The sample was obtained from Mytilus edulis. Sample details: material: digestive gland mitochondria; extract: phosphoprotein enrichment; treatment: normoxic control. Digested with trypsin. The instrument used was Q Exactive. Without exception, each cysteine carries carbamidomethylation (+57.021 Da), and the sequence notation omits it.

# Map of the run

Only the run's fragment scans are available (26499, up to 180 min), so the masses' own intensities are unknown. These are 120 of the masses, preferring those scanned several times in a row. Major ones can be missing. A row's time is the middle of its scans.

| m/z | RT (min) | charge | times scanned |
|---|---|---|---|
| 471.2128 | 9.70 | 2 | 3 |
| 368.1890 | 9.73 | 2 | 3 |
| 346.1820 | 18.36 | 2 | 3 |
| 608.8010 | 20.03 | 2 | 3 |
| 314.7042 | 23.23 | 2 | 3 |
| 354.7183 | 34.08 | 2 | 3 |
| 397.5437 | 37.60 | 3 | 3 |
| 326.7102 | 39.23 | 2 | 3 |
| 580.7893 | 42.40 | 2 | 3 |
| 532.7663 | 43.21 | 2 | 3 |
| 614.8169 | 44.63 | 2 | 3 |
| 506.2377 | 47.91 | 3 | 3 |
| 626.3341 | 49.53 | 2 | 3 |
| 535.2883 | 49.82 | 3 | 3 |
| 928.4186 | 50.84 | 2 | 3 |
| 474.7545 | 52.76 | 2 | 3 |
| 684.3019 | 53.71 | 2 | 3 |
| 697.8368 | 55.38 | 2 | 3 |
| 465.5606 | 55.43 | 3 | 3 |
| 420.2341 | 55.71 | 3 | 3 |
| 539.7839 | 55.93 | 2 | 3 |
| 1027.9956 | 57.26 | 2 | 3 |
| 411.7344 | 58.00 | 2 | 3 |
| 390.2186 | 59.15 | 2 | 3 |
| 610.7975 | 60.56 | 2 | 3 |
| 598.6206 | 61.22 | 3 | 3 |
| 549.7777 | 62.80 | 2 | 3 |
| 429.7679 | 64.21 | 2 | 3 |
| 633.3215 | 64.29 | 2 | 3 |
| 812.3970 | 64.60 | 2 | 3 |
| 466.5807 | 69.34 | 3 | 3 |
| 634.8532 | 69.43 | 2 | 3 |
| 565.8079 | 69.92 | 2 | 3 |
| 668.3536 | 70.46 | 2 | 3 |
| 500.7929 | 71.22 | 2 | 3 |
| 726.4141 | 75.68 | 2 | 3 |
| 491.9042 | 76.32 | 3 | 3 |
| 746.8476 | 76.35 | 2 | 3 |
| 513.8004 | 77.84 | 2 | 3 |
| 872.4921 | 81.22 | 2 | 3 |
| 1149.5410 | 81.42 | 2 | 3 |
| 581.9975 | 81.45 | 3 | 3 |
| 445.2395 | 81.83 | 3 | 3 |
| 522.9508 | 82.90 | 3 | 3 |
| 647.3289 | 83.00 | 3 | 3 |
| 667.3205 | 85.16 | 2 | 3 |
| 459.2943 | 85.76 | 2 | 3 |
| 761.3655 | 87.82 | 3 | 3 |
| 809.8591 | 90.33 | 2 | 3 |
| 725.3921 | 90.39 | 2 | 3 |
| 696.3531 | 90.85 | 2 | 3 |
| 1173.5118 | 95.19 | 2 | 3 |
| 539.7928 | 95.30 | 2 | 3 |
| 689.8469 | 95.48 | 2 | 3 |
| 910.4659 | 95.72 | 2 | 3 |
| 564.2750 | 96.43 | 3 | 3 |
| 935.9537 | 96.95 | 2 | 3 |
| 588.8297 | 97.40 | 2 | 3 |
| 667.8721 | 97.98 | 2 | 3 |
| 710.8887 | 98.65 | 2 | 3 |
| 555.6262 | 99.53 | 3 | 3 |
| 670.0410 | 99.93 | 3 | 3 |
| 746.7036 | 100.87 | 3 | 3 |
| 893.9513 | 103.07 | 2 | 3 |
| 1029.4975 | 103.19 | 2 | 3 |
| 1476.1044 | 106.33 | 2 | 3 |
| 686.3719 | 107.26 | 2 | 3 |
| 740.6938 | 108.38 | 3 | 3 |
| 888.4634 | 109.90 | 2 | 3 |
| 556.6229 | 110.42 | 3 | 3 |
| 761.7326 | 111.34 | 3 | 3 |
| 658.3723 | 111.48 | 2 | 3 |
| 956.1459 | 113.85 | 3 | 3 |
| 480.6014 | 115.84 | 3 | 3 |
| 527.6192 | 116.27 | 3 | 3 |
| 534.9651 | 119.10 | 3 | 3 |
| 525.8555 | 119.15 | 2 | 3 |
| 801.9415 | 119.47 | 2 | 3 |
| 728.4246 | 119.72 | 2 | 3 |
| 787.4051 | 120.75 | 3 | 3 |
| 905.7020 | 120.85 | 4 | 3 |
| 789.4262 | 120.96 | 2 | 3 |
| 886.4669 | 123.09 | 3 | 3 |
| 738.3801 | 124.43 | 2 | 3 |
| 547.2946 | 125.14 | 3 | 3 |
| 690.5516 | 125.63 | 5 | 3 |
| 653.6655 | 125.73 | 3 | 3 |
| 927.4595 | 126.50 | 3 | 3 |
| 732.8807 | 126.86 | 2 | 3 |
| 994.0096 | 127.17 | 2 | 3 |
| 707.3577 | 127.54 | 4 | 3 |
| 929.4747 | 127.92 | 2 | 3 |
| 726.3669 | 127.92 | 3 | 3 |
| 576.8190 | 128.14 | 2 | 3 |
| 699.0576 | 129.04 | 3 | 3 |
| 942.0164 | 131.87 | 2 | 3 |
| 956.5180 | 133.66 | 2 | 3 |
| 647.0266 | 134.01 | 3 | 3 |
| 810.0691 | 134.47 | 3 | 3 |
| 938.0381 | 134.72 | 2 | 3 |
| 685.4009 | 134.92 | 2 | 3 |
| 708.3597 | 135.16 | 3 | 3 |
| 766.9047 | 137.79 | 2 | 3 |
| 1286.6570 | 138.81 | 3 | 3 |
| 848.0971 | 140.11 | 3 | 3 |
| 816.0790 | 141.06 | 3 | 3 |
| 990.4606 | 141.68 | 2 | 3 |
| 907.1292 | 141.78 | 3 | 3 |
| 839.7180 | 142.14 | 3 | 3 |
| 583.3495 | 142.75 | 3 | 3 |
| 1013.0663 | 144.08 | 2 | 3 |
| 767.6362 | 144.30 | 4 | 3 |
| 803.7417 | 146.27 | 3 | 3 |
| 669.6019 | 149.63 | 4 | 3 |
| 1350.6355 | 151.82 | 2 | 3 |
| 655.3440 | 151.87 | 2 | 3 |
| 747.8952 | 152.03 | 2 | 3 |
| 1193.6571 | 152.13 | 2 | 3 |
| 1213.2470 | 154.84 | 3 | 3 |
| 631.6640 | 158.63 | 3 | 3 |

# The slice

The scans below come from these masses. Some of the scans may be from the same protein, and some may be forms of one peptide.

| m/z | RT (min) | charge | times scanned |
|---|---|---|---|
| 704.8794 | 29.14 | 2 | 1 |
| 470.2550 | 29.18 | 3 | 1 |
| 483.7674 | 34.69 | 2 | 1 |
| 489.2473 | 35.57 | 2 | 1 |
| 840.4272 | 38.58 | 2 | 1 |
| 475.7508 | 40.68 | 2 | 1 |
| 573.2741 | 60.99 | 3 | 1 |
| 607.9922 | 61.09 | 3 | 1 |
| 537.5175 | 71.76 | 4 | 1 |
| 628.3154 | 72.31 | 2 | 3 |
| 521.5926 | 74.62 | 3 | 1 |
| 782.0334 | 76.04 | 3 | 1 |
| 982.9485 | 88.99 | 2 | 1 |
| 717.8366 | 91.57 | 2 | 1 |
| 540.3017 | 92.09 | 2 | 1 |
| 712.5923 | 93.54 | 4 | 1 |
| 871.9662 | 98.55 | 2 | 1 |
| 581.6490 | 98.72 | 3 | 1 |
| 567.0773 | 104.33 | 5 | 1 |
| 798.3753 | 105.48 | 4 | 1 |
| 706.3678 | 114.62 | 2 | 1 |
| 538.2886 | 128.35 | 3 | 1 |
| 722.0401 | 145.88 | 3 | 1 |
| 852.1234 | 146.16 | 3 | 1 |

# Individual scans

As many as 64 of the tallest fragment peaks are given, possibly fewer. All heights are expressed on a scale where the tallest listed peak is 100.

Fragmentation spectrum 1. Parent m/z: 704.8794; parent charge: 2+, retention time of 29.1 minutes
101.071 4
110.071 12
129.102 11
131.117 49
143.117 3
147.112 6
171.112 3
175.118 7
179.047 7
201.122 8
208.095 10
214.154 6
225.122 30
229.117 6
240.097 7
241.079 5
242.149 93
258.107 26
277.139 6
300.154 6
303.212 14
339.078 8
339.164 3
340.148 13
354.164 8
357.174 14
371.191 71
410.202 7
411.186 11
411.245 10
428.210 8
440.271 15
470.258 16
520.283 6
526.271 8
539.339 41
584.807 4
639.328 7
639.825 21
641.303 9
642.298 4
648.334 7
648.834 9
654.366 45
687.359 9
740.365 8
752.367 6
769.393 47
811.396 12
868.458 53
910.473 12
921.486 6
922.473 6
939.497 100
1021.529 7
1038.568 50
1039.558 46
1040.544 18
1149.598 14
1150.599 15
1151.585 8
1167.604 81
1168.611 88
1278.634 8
Best candidate: IQEVAVDDVHRK
Reliability: confident
Ions assigned:
939.50 → y8
242.15 → b2
1168.61 → y10 isotope
1167.60 → y10
371.19 → b3
868.46 → y7
1038.57 → y9
769.39 → y6
654.37 → y5
539.34 → y4
225.12 → b2-17
258.11 → QE internal
639.83 → y11-17^2
470.26 → b4
440.27 → y3
1150.60 → y10-18 isotope
357.17 → QEV internal
303.21 → y2
1149.60 → y10-18
110.07 → H immonium
129.10 → y1-18
648.83 → y11^2 isotope
428.21 → QEVA internal
201.12 → EV-28 internal
354.16 → b3-17
1278.63 → y11-17
1021.53 → y9-17
240.10 → QE-18 internal
639.33 → y11-18^2
648.33 → y11^2
229.12 → EV internal
214.15 → a2
147.11 → y1
752.37 → y6-17
300.15 → EVA internal
922.47 → y8-17
921.49 → y8-18
101.07 → Q immonium
143.12 → VA-28 internal
339.16 → QEV-18 internal
171.11 → VA internal

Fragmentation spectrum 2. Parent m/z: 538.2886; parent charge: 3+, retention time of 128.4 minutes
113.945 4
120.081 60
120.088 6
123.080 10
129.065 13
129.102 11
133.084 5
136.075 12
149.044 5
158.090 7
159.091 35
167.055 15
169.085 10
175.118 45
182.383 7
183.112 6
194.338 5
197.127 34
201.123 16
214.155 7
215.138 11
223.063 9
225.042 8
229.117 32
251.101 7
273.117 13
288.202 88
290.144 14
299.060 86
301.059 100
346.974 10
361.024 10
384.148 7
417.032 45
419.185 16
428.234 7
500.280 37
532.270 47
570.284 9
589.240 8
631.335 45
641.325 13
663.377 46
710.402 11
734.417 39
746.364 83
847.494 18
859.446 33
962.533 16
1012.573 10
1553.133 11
Best candidate: QLAQEALIDVLEDR
Reliability: confident
Ions assigned:
746.36 → y6
532.27 → y4
175.12 → y1
631.34 → y5
859.45 → y7
419.19 → y3
290.14 → y2
641.33 → b6
273.12 → y2-17
570.28 → b5
214.16 → a2
158.09 → y1-17

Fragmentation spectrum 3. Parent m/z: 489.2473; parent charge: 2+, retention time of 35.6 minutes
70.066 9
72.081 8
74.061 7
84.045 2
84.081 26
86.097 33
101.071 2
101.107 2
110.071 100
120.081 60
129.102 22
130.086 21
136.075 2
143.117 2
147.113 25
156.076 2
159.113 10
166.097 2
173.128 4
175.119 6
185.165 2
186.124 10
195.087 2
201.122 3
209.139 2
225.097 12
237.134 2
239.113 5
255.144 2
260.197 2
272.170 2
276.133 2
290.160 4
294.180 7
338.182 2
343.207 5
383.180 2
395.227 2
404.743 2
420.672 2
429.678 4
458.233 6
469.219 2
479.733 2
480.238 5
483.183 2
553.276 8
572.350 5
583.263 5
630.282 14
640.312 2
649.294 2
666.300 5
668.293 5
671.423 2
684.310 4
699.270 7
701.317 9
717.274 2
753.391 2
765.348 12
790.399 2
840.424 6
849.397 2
Best candidate: HSIMNTFK
Reliability: confident
Ions assigned:
110.07 → H immonium
120.08 → F immonium
86.10 → L/I immonium
84.08 → K-17 immonium
147.11 → y1
129.10 → y1-18
130.09 → y1-17
225.10 → b2
294.18 → y2
74.06 → T immonium
840.42 → y7
480.24 → precursor-18^2
583.26 → b5
666.30 → b6-18
684.31 → b6
173.13 → SI-28 internal
201.12 → SI internal
640.31 → y5
338.18 → b3
395.23 → y3
753.39 → y6
469.22 → b4
101.11 → K immonium

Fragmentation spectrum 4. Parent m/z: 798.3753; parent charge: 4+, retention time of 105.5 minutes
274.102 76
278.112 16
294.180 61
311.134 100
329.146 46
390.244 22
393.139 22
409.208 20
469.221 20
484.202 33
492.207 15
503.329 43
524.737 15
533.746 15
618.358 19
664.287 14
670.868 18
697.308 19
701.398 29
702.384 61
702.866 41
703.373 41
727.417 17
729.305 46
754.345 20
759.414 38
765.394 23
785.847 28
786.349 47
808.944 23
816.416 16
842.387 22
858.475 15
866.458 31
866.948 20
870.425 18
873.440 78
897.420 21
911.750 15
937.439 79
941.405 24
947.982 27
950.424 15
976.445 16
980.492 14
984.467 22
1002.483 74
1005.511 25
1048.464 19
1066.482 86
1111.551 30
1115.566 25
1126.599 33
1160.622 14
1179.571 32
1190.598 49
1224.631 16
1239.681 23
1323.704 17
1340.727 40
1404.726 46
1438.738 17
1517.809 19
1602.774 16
Best candidate: EAKISNTLM(ox)HVFHSDGDLIEGDM(ox)DLSKR
Reliability: fairly confident
Ions assigned:
1066.48 → y9
937.44 → y8
873.44 → y8-64
1002.48 → y9-64
503.33 → y4
1179.57 → y10
701.40 → y6-64
1115.57 → y10-64
765.39 → y6
390.24 → y3
469.22 → y8^2
618.36 → y5
1048.46 → y9-18
1323.70 → b12-64
816.42 → y7-64
524.74 → y9-18^2
533.75 → y9^2

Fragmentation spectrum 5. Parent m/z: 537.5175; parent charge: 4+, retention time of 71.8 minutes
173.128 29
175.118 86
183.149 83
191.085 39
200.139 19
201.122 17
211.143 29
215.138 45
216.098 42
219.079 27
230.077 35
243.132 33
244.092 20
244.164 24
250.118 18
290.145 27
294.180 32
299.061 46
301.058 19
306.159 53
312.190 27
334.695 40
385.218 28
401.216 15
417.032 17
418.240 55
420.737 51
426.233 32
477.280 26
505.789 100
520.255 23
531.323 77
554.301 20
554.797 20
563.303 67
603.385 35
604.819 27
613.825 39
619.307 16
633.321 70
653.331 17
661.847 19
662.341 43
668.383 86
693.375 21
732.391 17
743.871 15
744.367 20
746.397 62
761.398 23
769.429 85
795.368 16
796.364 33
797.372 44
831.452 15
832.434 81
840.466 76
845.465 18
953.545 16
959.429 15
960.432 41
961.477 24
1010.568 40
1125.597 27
Best candidate: MSPITNYNTN(deam)GLATHLKDR
Reliability: confident
Ions assigned:
505.79 → y9^2
175.12 → y1
668.38 → y5
769.43 → y6
183.15 → PI-28 internal
531.32 → y4
840.47 → y7
563.30 → y10^2
418.24 → y3
420.74 → y7^2
215.14 → IT internal
662.34 → y12-17^2
216.10 → TN internal
1010.57 → y9
334.70 → y5^2
613.83 → y11^2
191.09 → a2
426.23 → PITN internal
294.18 → PIT-18 internal
211.14 → PI internal
385.22 → y6^2
290.15 → y2
219.08 → b2
1125.60 → y10
604.82 → y11-18^2
312.19 → PIT internal
477.28 → y8^2
744.37 → y13-17^2 isotope
554.30 → y10-18^2
661.85 → y12-18^2
953.55 → y8
401.22 → y3-17
743.87 → y13-17^2

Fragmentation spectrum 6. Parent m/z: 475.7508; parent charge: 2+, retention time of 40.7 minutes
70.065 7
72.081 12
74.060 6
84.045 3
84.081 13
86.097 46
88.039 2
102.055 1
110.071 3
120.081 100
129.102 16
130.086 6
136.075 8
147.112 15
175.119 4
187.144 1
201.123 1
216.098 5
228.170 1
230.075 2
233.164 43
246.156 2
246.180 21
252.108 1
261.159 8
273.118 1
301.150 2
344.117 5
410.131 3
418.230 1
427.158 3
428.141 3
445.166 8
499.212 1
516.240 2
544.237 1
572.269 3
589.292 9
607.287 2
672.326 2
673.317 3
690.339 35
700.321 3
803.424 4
Best candidate: FLTNGGDVK
Reliability: confident
Ions assigned:
120.08 → F immonium
86.10 → L/I immonium
233.16 → a2
690.34 → y7
246.18 → y2
129.10 → y1-18
147.11 → y1
84.08 → K-17 immonium
72.08 → V immonium
589.29 → y6
261.16 → b2
74.06 → T immonium
130.09 → y1-17
216.10 → TN internal
344.12 → NGGD internal
803.42 → y8
572.27 → y6-17
673.32 → y7-17
88.04 → D immonium
516.24 → b5-17
672.33 → y7-18
230.08 → GGD internal
418.23 → y4
228.17 → y2-18
273.12 → TNG internal

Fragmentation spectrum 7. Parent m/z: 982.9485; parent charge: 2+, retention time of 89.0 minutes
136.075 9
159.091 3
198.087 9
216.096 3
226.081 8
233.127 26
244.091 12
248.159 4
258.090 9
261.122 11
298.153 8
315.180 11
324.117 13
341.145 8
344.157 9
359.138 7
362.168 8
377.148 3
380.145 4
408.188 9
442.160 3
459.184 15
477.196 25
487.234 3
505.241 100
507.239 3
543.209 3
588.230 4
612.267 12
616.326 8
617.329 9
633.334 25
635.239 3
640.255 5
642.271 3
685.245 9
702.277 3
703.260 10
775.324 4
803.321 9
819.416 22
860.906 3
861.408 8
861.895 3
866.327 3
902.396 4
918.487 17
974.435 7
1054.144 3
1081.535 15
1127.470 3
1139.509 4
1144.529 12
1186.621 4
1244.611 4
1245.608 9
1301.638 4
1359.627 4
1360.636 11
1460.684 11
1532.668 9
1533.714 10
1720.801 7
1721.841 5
Best candidate: QDPYTDYYVWKPCTK selected as M+1
Reliability: confident
Ions assigned:
505.24 → y4
233.13 → PY-28 internal
477.20 → DPYT internal
633.33 → y5
819.42 → y6
918.49 → y7
1081.54 → y8
324.12 → b3-17
244.09 → b2
1360.64 → y10 isotope
261.12 → PY internal
315.18 → WK internal
1460.68 → y11
703.26 → b6-17
258.09 → PC internal
344.16 → PYT-18 internal
803.32 → PYTDYY internal
136.08 → Y immonium
1245.61 → y9 isotope
408.19 → y3
362.17 → PYT internal
226.08 → b2-18
341.15 → b3
861.41 → y13^2 isotope
1720.80 → y13
359.14 → PCT internal
640.26 → PYTDY internal
1244.61 → y9
380.15 → YTD internal
1359.63 → y10
248.16 → y2
588.23 → b5-17
487.23 → y4-18
866.33 → b7-17
860.91 → y13^2
702.28 → b6-18
159.09 → W immonium
216.10 → a2
543.21 → YTDY internal
442.16 → DYY internal
1127.47 → b9-18

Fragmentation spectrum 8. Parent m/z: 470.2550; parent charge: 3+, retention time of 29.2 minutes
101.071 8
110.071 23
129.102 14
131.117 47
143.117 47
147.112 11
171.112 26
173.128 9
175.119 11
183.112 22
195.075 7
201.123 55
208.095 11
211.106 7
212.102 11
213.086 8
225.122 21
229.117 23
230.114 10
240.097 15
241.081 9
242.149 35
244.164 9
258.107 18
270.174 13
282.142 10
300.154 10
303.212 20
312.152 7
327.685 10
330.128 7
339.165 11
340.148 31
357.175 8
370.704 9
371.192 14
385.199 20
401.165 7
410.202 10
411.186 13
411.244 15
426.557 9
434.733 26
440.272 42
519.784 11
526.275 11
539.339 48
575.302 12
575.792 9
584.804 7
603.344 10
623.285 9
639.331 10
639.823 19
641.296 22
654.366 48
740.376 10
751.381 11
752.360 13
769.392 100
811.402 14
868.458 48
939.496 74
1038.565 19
The same neutral mass as scan 1, at another charge and at about the same time. The peaks in common include that scan's y2, y3, y4, y5, y6, y7, y8 and y9.
Best candidate: IQEVAVDDVHRK
Reliability: confident
Ions assigned:
769.39 → y6
939.50 → y8
201.12 → EV-28 internal
654.37 → y5
539.34 → y4
868.46 → y7
143.12 → VA-28 internal
440.27 → y3
242.15 → b2
171.11 → VA internal
434.73 → y7^2
110.07 → H immonium
229.12 → EV internal
225.12 → b2-17
385.20 → y6^2
303.21 → y2
1038.57 → y9
639.82 → y11-17^2
258.11 → QE internal
240.10 → QE-18 internal
129.10 → y1-18
371.19 → b3
752.36 → y6-17
270.17 → y4^2
575.30 → y10-18^2
147.11 → y1
519.78 → y9^2
751.38 → y6-18
339.17 → QEV-18 internal
300.15 → EVA internal
282.14 → EVA-18 internal
639.33 → y11-18^2
327.69 → y5^2
230.11 → QE-28 internal
575.79 → y10-17^2
357.18 → QEV internal
101.07 → Q immonium
401.17 → AVDD internal
211.11 → EV-18 internal
330.13 → VDD internal

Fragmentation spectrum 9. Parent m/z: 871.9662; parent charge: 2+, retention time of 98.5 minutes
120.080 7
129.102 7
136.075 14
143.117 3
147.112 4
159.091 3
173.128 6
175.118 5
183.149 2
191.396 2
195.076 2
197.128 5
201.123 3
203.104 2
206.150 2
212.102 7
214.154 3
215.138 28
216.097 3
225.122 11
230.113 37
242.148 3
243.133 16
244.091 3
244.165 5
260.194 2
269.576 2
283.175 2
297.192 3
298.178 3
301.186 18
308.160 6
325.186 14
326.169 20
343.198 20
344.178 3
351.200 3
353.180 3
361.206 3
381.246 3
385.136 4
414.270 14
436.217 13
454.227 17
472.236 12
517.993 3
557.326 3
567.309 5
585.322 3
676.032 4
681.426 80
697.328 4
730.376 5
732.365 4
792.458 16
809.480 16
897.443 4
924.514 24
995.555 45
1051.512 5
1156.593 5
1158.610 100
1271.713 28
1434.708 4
Best candidate: ELTQIYADQPGLLGPK
Reliability: confident
Ions assigned:
1158.61 → y11
681.43 → y7
995.56 → y10
230.11 → TQ internal
215.14 → a2
924.51 → y9
343.20 → LTQ internal
326.17 → b3-18
301.19 → y3
454.23 → b4-18
792.46 → y8-17
243.13 → b2
809.48 → y8
325.19 → LTQ-18 internal
136.08 → Y immonium
414.27 → y4
472.24 → b4
225.12 → b2-18
129.10 → y1-18
212.10 → TQ-18 internal
730.38 → b6-18
244.17 → y2
567.31 → b5-18
147.11 → y1
557.33 → a5
585.32 → b5
242.15 → QI internal
344.18 → b3
381.25 → PGLL internal
216.10 → DQ-28 internal
244.09 → DQ internal
214.15 → QI-28 internal
283.18 → y3-18

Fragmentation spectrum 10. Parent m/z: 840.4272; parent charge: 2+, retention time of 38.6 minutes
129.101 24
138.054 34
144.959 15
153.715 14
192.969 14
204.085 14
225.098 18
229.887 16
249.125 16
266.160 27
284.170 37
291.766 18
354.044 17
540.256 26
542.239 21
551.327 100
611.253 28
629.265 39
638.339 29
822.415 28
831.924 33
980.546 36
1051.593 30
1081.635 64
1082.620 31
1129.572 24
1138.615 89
Best candidate: EFQHSALQTSPGIHK
Reliability: fairly confident
Ions assigned:
551.33 → y5
1138.62 → y11
629.27 → b5
284.17 → y2
980.55 → y9
1051.59 → y10
638.34 → y12^2
611.25 → b5-18
266.16 → y2-18
129.10 → y1-18
225.10 → HS internal
249.13 → a2

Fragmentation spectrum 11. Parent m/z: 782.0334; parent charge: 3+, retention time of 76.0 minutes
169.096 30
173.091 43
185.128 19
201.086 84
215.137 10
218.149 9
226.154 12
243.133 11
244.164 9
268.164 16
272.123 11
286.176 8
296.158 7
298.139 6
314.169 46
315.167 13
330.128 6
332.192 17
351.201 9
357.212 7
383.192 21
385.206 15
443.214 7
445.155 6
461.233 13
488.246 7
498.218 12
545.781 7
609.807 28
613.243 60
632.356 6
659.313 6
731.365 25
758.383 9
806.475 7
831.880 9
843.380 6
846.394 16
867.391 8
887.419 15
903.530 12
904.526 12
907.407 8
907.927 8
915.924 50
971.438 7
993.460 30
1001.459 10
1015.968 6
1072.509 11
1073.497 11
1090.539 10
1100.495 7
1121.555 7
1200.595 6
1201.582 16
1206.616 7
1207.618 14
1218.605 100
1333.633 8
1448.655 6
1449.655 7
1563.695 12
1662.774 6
Best candidate: AELAEPAVDDDPKFN(deam)GNVENAK
Reliability: confident
Ions assigned:
1218.61 → y11
201.09 → b2
613.24 → PAVDDD internal
915.92 → y17^2
314.17 → b3
173.09 → a2
169.10 → PA internal
993.46 → y9
609.81 → y11^2
731.37 → y7
383.19 → PAVD internal
185.13 → LA internal
332.19 → y3
268.16 → PAV internal
846.39 → y8
1201.58 → y11-17
385.21 → b4
315.17 → y3-17
461.23 → y4
498.22 → PAVDD internal
1563.70 → y14
226.15 → PK internal
1072.51 → y20^2
243.13 → EL internal
215.14 → EL-28 internal
831.88 → y15^2
218.15 → y2
907.41 → y17-17^2
867.39 → y16^2
1333.63 → y12
286.18 → a3
1449.66 → y13 isotope
443.21 → ELAE internal
971.44 → y18-18^2
1121.56 → y10
296.16 → b3-18
488.25 → DPKF internal
357.21 → a4
445.16 → VDDD internal
659.31 → PKFN(deam)GN internal
1448.66 → y13
298.14 → AEP internal
1200.60 → y11-18
330.13 → VDD internal
1015.97 → y19^2

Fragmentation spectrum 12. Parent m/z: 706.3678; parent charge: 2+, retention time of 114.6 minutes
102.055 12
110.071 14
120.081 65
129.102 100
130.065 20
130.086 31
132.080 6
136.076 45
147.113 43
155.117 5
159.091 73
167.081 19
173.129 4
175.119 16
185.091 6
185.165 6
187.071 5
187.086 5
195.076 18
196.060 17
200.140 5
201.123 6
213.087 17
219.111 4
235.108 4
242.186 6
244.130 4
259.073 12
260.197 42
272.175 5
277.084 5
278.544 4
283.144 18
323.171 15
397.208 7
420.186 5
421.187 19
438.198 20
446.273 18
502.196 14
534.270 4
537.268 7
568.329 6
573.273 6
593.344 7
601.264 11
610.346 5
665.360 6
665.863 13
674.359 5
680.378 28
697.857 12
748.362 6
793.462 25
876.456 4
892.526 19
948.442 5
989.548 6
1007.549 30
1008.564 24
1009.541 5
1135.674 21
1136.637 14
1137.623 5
Best candidate: EM(ox)KDVLSFWLK
Reliability: confident
Ions assigned:
129.10 → y1-18
159.09 → W immonium
120.08 → F immonium
147.11 → y1
260.20 → y2
130.09 → y1-17
1007.55 → y8
680.38 → y5
793.46 → y6
421.19 → SFW internal
892.53 → y7
446.27 → y3
213.09 → b2-64
502.20 → b4-18
697.86 → precursor-17^2
102.06 → a1
259.07 → b2-18
601.26 → b5-18
593.34 → y4
201.12 → LS internal
568.33 → y9^2
242.19 → y2-18
989.55 → y8-18
277.08 → b2
948.44 → b8-18
534.27 → LSFW internal
235.11 → SF internal
244.13 → KD internal
173.13 → LS-28 internal

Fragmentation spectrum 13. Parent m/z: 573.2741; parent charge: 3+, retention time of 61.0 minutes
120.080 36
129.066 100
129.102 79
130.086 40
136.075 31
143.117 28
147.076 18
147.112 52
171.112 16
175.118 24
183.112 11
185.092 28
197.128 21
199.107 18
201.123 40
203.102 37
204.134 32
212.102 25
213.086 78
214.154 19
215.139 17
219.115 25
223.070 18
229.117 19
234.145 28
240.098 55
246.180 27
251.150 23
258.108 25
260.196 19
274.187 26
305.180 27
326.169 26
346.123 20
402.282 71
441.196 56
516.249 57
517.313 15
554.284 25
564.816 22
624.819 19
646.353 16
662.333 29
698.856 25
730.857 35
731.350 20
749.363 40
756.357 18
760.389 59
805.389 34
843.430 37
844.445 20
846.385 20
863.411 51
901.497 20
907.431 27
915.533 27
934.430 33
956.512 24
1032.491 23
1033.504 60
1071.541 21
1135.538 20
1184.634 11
Best candidate: EQPDLDLM(ox)NEDVRK
Reliability: confident
Ions assigned:
129.10 → y1-18
402.28 → y3
760.39 → y6
441.20 → PDLD internal
240.10 → b2-18
147.11 → y1
130.09 → y1-17
843.43 → y7-64
730.86 → y12^2
907.43 → y7
326.17 → PDL internal
554.28 → PDLDL internal
698.86 → y12-64^2
258.11 → b2
956.51 → y8-64
1071.54 → y9-64
1135.54 → y9
624.82 → y10^2
646.35 → y5
517.31 → y4
1184.63 → y10-64

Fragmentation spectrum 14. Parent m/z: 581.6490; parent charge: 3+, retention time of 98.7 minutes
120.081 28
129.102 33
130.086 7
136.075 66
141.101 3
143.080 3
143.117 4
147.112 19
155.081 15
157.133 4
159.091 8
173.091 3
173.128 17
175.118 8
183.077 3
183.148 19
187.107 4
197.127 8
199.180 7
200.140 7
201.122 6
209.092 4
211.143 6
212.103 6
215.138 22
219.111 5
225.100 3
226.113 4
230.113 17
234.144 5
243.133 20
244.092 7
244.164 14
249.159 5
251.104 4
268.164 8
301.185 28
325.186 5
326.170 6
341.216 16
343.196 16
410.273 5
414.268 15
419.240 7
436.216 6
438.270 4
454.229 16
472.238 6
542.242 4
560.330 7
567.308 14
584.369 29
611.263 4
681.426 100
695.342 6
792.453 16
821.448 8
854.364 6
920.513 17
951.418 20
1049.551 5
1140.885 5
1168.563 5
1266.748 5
Same neutral mass as scan 9, at another charge and at about the same time. Recurring here: scan 9's b2, b4, y1, y2, y3, y4 and y7.
Best candidate: ELTQIYADQPGLLGPK
Reliability: confident
Ions assigned:
681.43 → y7
136.08 → Y immonium
129.10 → y1-18
584.37 → y6
301.19 → y3
215.14 → a2
243.13 → b2
147.11 → y1
230.11 → TQ internal
792.45 → y8-17
341.22 → y7^2
454.23 → b4-18
343.20 → LTQ internal
414.27 → y4
155.08 → PG internal
244.16 → y2
567.31 → b5-18
268.16 → PGL internal
244.09 → DQ internal
130.09 → y1-17
326.17 → b3-18
212.10 → TQ-18 internal
472.24 → b4
325.19 → LTQ-18 internal
438.27 → PGLLG internal

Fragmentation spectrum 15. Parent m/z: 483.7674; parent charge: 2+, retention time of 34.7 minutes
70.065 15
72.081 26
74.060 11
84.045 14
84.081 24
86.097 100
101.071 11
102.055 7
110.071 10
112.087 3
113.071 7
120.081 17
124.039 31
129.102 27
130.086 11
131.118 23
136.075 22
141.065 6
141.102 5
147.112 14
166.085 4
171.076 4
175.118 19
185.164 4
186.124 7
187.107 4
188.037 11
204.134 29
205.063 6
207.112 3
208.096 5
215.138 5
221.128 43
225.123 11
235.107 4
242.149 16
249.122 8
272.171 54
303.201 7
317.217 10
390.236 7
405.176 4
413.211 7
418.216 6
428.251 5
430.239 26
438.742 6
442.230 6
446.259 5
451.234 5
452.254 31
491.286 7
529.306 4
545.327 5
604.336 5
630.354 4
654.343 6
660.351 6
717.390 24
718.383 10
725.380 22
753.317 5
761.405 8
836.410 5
Best candidate: LQAYTSVGK
Reliability: confident
Ions assigned:
86.10 → L/I immonium
204.13 → y2
129.10 → y1-18
72.08 → V immonium
84.08 → K-17 immonium
136.08 → Y immonium
725.38 → y7
242.15 → b2
84.05 → Q-17 immonium
147.11 → y1
130.09 → y1-17
74.06 → T immonium
225.12 → b2-17
101.07 → Q immonium
303.20 → y3
390.24 → y4
186.12 → y2-18
491.29 → y5
654.34 → y6
418.22 → y8-18^2
836.41 → y8-17
187.11 → y2-17

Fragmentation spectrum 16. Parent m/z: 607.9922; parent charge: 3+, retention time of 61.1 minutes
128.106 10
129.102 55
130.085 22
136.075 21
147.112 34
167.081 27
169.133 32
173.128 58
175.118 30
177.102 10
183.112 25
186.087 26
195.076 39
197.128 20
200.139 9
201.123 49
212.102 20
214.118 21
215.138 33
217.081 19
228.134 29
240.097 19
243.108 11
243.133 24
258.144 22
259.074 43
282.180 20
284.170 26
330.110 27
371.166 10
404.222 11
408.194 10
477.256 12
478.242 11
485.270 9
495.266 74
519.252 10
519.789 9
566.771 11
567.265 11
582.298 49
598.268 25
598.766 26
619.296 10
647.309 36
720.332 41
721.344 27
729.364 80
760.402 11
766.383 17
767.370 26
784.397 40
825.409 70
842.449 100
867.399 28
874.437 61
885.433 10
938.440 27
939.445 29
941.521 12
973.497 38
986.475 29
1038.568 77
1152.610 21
Best candidate: VTVNAGQNPVIFSPNHK
Reliability: confident
Ions assigned:
842.45 → y7
729.36 → y6
1038.57 → y9
495.27 → y4
173.13 → a2
129.10 → y1-18
201.12 → b2
582.30 → y5
784.40 → b8
147.11 → y1
169.13 → PV-28 internal
186.09 → NA internal
284.17 → y2
767.37 → b8-17
183.11 → b2-18
130.09 → y1-17
1152.61 → y10
214.12 → VN internal
282.18 → b3-18
197.13 → PV internal
212.10 → NP internal
766.38 → b8-18
477.26 → y4-18
941.52 → y8
478.24 → y4-17
243.11 → QN internal
371.17 → NAGQ internal
519.79 → y9^2
485.27 → b5

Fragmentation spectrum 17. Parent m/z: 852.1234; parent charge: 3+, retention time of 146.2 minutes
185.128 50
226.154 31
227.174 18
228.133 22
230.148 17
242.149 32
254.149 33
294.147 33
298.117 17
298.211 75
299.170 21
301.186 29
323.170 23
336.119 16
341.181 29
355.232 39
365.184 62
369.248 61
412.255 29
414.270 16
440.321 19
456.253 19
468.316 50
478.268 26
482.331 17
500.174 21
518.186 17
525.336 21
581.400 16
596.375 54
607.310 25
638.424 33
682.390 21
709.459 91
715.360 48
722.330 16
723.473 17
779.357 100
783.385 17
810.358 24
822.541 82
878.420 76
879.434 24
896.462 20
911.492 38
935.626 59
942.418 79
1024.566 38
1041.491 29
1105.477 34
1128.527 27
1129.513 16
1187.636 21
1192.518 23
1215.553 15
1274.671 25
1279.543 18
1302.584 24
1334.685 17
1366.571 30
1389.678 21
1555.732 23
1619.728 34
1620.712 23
Best candidate: ALLAVQILLPGVSSSYYGDEIAM(ox)K
Reliability: confident
Ions assigned:
779.36 → y7
709.46 → b7
822.54 → b8
942.42 → y8
878.42 → y8-64
298.21 → b3
365.18 → y3
369.25 → b4
935.63 → b9
596.38 → b6
468.32 → b5
185.13 → b2
715.36 → y7-64
355.23 → QIL internal
1105.48 → y9
1619.73 → y15
254.15 → PGV internal
294.15 → y2
242.15 → QI internal
1366.57 → y12
412.26 → LAVQ internal
1041.49 → y9-64
301.19 → y3-64
341.18 → PGVS internal
478.27 → y4
607.31 → y5
810.36 → y15^2
1302.58 → y12-64
1192.52 → y10
228.13 → VQ internal
299.17 → AVQ internal
440.32 → a5
227.17 → LL internal
1279.54 → y11
230.15 → y2-64
414.27 → y4-64
722.33 → y6
336.12 → YGD internal
1215.55 → y11-64

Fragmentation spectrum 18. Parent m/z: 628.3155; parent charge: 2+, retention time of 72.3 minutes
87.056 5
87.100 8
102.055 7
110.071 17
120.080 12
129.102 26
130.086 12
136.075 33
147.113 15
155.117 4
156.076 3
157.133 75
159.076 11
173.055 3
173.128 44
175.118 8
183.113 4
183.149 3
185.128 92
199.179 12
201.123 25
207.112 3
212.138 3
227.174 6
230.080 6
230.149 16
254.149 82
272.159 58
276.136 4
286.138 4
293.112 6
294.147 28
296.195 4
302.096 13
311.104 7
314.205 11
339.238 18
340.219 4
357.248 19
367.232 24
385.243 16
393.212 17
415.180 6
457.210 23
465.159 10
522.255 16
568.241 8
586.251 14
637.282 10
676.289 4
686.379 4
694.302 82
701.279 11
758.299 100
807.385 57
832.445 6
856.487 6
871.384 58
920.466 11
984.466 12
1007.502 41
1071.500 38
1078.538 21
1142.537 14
Best candidate: IASLIGDEYM(ox)K
Reliability: confident
Ions assigned:
758.30 → y6
185.13 → b2
694.30 → y6-64
254.15 → b3-18
157.13 → a2
272.16 → b3
871.38 → y7
807.39 → y7-64
173.13 → SL-28 internal
1007.50 → y9-64
1071.50 → y9
136.08 → Y immonium
294.15 → y2
129.10 → y1-18
201.12 → SL internal
367.23 → b4-18
457.21 → y3
1078.54 → y10-64
357.25 → a4
393.21 → y3-64
230.15 → y2-64
522.26 → y4-64
385.24 → b4
147.11 → y1
586.25 → y4
1142.54 → y10
302.10 → GDE internal
199.18 → LI-28 internal
984.47 → y8
130.09 → y1-17
920.47 → y8-64
701.28 → y5
159.08 → AS internal
314.21 → SLI internal
465.16 → GDEY internal
637.28 → y5-64
568.24 → y4-18
102.06 → E immonium
311.10 → YM(ox) internal
227.17 → LI internal
415.18 → IGDE internal
293.11 → EY internal
183.11 → SL-18 internal
286.14 → IGD internal
296.20 → SLI-18 internal
276.14 → y2-18
173.06 → GD internal

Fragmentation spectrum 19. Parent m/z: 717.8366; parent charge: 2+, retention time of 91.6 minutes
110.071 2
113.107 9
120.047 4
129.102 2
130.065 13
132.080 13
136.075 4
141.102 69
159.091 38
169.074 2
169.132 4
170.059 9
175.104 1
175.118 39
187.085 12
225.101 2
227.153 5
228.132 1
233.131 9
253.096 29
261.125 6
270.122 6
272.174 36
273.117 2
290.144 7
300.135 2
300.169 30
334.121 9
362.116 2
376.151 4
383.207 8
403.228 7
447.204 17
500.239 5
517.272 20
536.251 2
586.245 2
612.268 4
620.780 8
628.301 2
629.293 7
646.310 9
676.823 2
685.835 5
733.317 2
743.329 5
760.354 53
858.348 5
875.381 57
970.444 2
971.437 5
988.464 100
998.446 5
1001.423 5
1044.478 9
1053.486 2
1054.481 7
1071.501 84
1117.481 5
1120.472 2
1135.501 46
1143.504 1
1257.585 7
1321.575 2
Best candidate: IWM(ox)LDNENLDR
Reliability: confident
Ions assigned:
988.46 → y8
1071.50 → y9-64
875.38 → y7
760.35 → y6
1135.50 → y9
175.12 → y1
159.09 → W immonium
272.17 → a2
300.17 → b2
517.27 → y4
447.20 → b3
233.13 → M(ox)L-28 internal
646.31 → y5
334.12 → WM(ox) internal
383.21 → b3-64
1257.59 → y10-64
290.14 → y2
403.23 → y3
261.13 → M(ox)L internal
858.35 → y7-17
743.33 → y6-17
971.44 → y8-17
1117.48 → y9-18
500.24 → y4-17
685.84 → precursor-64^2
376.15 → M(ox)LD internal
273.12 → y2-17
628.30 → y5-18
1321.58 → y10
228.13 → NL internal

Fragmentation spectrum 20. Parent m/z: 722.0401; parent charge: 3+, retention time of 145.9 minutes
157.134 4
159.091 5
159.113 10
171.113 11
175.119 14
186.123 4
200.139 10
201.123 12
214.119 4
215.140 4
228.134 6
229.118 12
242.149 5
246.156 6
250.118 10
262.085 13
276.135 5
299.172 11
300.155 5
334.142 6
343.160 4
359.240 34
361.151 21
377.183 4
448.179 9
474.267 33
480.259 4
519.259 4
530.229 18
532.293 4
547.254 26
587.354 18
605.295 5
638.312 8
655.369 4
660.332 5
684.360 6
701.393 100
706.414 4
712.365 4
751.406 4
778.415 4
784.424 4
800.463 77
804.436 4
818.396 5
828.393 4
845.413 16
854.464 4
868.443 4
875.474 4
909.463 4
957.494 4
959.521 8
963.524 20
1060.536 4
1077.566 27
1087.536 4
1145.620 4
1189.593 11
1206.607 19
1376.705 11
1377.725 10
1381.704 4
Best candidate: SVM(ox)NVLQGLENYVNIDIAR
Reliability: confident
Ions assigned:
701.39 → y6
800.46 → y7
359.24 → y3
474.27 → y4
1077.57 → y9
547.25 → b5
361.15 → VM(ox)N internal
963.52 → y8
1206.61 → y10
587.35 → y5
530.23 → b5-17
845.41 → b8
175.12 → y1
262.09 → M(ox)N internal
201.12 → ID-28 internal
229.12 → ID internal
299.17 → LQG internal
1189.59 → y10-17
171.11 → GL internal
1376.71 → y12
200.14 → NI-28 internal
159.11 → a2
448.18 → b4
246.16 → y2
228.13 → NI internal
334.14 → b3
684.36 → y6-17
242.15 → LQ internal
660.33 → b6
300.16 → GLE internal
214.12 → NV internal
519.26 → a5
828.39 → b8-17
1087.54 → b10
343.16 → NID internal
1060.54 → y9-17
186.12 → NV-28 internal
377.18 → NYV internal

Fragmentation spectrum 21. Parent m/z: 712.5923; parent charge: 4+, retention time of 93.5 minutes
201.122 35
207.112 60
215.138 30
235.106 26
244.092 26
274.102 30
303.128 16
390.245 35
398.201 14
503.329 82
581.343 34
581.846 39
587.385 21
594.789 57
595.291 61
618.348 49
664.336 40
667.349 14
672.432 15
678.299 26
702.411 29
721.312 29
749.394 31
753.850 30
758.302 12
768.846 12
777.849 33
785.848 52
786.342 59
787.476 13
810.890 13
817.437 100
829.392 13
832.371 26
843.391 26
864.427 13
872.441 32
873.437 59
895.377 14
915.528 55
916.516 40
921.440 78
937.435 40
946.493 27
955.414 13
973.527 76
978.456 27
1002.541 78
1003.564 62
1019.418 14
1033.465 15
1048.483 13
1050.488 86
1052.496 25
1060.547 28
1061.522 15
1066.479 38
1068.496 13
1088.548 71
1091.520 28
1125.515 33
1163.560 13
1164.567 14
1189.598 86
Best candidate: ISNTLM(ox)HVFHSDGDLIEGDMDLSKR selected as M+1
Reliability: fairly confident
Ions assigned:
1050.49 → y9
503.33 → y4
921.44 → y8
786.34 → b14^2 isotope
785.85 → b14^2
618.35 → y5
201.12 → b2
390.25 → y3
749.39 → y6
303.13 → SNT internal
1033.47 → y9-17
1164.57 → y10 isotope
398.20 → b4-18
864.43 → y7
1163.56 → y10

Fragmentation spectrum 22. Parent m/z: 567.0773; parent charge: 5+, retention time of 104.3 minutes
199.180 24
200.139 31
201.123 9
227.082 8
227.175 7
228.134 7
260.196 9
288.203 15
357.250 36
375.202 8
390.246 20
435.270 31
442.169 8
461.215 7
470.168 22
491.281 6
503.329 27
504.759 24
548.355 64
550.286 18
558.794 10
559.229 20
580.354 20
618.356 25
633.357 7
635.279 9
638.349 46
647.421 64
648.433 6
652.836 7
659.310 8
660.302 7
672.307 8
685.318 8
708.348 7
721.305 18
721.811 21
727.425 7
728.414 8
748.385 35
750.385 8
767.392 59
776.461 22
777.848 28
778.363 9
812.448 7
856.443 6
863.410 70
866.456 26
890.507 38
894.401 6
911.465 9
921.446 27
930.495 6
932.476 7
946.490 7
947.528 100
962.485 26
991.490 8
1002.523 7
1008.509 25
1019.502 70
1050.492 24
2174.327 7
Best candidate: ISNTLMHVFHSDGDLIEGDMDLSKR selected as M+1
Reliability: fairly confident
Ions assigned:
777.85 → b14^2
503.33 → y4
921.45 → y8
618.36 → y5
1050.49 → y9
390.25 → y3
201.12 → b2
375.20 → y6^2

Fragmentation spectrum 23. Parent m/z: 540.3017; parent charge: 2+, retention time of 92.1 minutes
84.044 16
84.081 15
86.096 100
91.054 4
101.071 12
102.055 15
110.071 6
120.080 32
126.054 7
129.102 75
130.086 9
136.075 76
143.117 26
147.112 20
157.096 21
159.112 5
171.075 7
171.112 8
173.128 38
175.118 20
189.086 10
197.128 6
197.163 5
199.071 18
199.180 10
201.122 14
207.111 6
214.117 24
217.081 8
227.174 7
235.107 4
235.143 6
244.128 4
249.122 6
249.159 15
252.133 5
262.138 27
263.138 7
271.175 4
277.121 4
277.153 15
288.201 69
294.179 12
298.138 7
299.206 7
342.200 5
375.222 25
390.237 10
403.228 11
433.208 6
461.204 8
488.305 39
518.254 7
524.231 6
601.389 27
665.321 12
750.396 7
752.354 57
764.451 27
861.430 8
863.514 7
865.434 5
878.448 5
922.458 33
Best candidate: ESVYILLDK
Reliability: confident
Ions assigned:
86.10 → L/I immonium
136.08 → Y immonium
129.10 → y1-18
488.31 → y4
601.39 → y5
764.45 → y6
262.14 → y2
375.22 → y3
147.11 → y1
199.07 → b2-18
84.04 → E-18 immonium
84.08 → K-17 immonium
102.06 → a1
390.24 → YIL internal
189.09 → a2
130.09 → y1-17
461.20 → b4-18
217.08 → b2
863.51 → y7
298.14 → b3-18
342.20 → LLD internal
244.13 → y2-18

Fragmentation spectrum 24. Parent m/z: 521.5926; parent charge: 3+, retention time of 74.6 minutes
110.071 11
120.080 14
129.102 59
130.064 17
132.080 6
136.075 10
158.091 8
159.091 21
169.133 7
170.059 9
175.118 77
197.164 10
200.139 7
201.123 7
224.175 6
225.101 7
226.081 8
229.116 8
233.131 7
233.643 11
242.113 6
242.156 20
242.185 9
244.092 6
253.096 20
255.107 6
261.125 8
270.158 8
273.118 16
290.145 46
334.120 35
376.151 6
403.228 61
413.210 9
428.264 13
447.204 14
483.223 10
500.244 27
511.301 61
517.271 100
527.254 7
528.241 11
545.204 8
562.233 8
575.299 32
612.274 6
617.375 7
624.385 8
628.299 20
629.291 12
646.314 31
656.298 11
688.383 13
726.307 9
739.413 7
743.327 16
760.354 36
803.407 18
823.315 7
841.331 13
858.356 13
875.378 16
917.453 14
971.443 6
Compared with scan 19, the neutral mass is about 128.10 Da heavier. Shared peaks include that scan's y1, y2, y3, y4, y5, y6 and y7. Shifted by that mass: scan 19's b2 to 428.26 (b3 here), b3 to 575.30 (b4 here).
Best candidate: KIWM(ox)LDNENLDR
Reliability: confident
Ions assigned:
517.27 → y4
175.12 → y1
403.23 → y3
511.30 → b4-64
290.15 → y2
760.35 → y6
334.12 → WM(ox) internal
575.30 → b4
646.31 → y5
500.24 → y4-17
159.09 → W immonium
628.30 → y5-18
803.41 → b6
273.12 → y2-17
875.38 → y7
743.33 → y6-17
447.20 → IWM(ox) internal
917.45 → b7
428.26 → b3
688.38 → b5
858.36 → y7-17
629.29 → y5-17
242.19 → b2
158.09 → y1-17
261.13 → M(ox)L internal
562.23 → WM(ox)LD internal
624.39 → b5-64
229.12 → LD internal
226.08 → NE-18 internal
233.13 → M(ox)L-28 internal
739.41 → b6-64
201.12 → LD-28 internal
224.18 → b2-18
244.09 → NE internal
971.44 → y8-17
376.15 → M(ox)LD internal

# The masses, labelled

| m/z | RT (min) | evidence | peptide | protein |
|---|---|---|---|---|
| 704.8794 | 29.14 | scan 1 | IQEVAVDDVHRK | SLC3A1 (A0A8S3TWK2) |
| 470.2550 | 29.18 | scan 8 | IQEVAVDDVHRK | SLC3A1 (A0A8S3TWK2) |
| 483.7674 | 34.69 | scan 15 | LQAYTSVGK | NCKAP1 (A0A8S3TV25) |
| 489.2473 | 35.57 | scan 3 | HSIMNTFK | SLC3A1 (A0A8S3TWK2) |
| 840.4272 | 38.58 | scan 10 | EFQHSALQTSPGIHK | NCKAP1 (A0A8S3TV25) |
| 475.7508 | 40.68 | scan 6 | FLTNGGDVK | SLC3A1 (A0A8S3TWK2) |
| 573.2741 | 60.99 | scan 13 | EQPDLDLM(ox)NEDVRK | SLC3A1 (A0A8S3TWK2) |
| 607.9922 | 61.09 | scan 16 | VTVNAGQNPVIFSPNHK | NCKAP1 (A0A8S3TV25) |
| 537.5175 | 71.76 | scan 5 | MSPITNYNTN(deam)GLATHLKDR | SLC3A1 (A0A8S3TWK2) |
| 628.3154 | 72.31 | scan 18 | IASLIGDEYM(ox)K | SLC3A1 (A0A8S3TWK2) |
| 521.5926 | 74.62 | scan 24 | KIWM(ox)LDNENLDR | SLC3A1 (A0A8S3TWK2) |
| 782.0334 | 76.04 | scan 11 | AELAEPAVDDDPKFN(deam)GNVENAK | SLC3A1 (A0A8S3TWK2) |
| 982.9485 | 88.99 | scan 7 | QDPYTDYYVWKPCTK selected as M+1 | SLC3A1 (A0A8S3TWK2) |
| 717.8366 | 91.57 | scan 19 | IWM(ox)LDNENLDR | SLC3A1 (A0A8S3TWK2) |
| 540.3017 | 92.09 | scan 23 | ESVYILLDK | NCKAP1 (A0A8S3TV25) |
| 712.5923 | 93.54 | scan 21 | ISNTLM(ox)HVFHSDGDLIEGDMDLSKR selected as M+1 | SLC3A1 (A0A8S3TWK2) |
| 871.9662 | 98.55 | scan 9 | ELTQIYADQPGLLGPK | NCKAP1 (A0A8S3TV25) |
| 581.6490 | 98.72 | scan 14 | ELTQIYADQPGLLGPK | NCKAP1 (A0A8S3TV25) |
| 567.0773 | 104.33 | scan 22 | ISNTLMHVFHSDGDLIEGDMDLSKR selected as M+1 | SLC3A1 (A0A8S3TWK2) |
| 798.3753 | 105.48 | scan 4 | EAKISNTLM(ox)HVFHSDGDLIEGDM(ox)DLSKR | SLC3A1 (A0A8S3TWK2) |
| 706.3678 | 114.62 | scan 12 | EM(ox)KDVLSFWLK | SLC3A1 (A0A8S3TWK2) |
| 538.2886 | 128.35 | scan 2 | QLAQEALIDVLEDR | NCKAP1 (A0A8S3TV25) |
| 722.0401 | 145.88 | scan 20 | SVM(ox)NVLQGLENYVNIDIAR | NCKAP1 (A0A8S3TV25) |
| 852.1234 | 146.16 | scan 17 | ALLAVQILLPGVSSSYYGDEIAM(ox)K | SLC3A1 (A0A8S3TWK2) |

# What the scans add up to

- Scans 1, 3, 4, 5, 6, 7, 8, 11, 12, 13, 17, 18, 19, 21, 22 and 24: 14 peptides of SLC3A1 (MEDL_48134, A0A8S3TWK2). These scans cover residues 15-45, 236-250, 284-308, 427-503, 572-579 and 636-663 of its 678 residues.
- Scans 2, 9, 10, 14, 15, 16, 20 and 23: 7 peptides of NCKAP1 (MEDL_45277, A0A8S3TV25). These scans cover residues 283-297, 309-324, 456-464, 876-894, 957-973, 1079-1092 and 1248-1256 of its 1293 residues.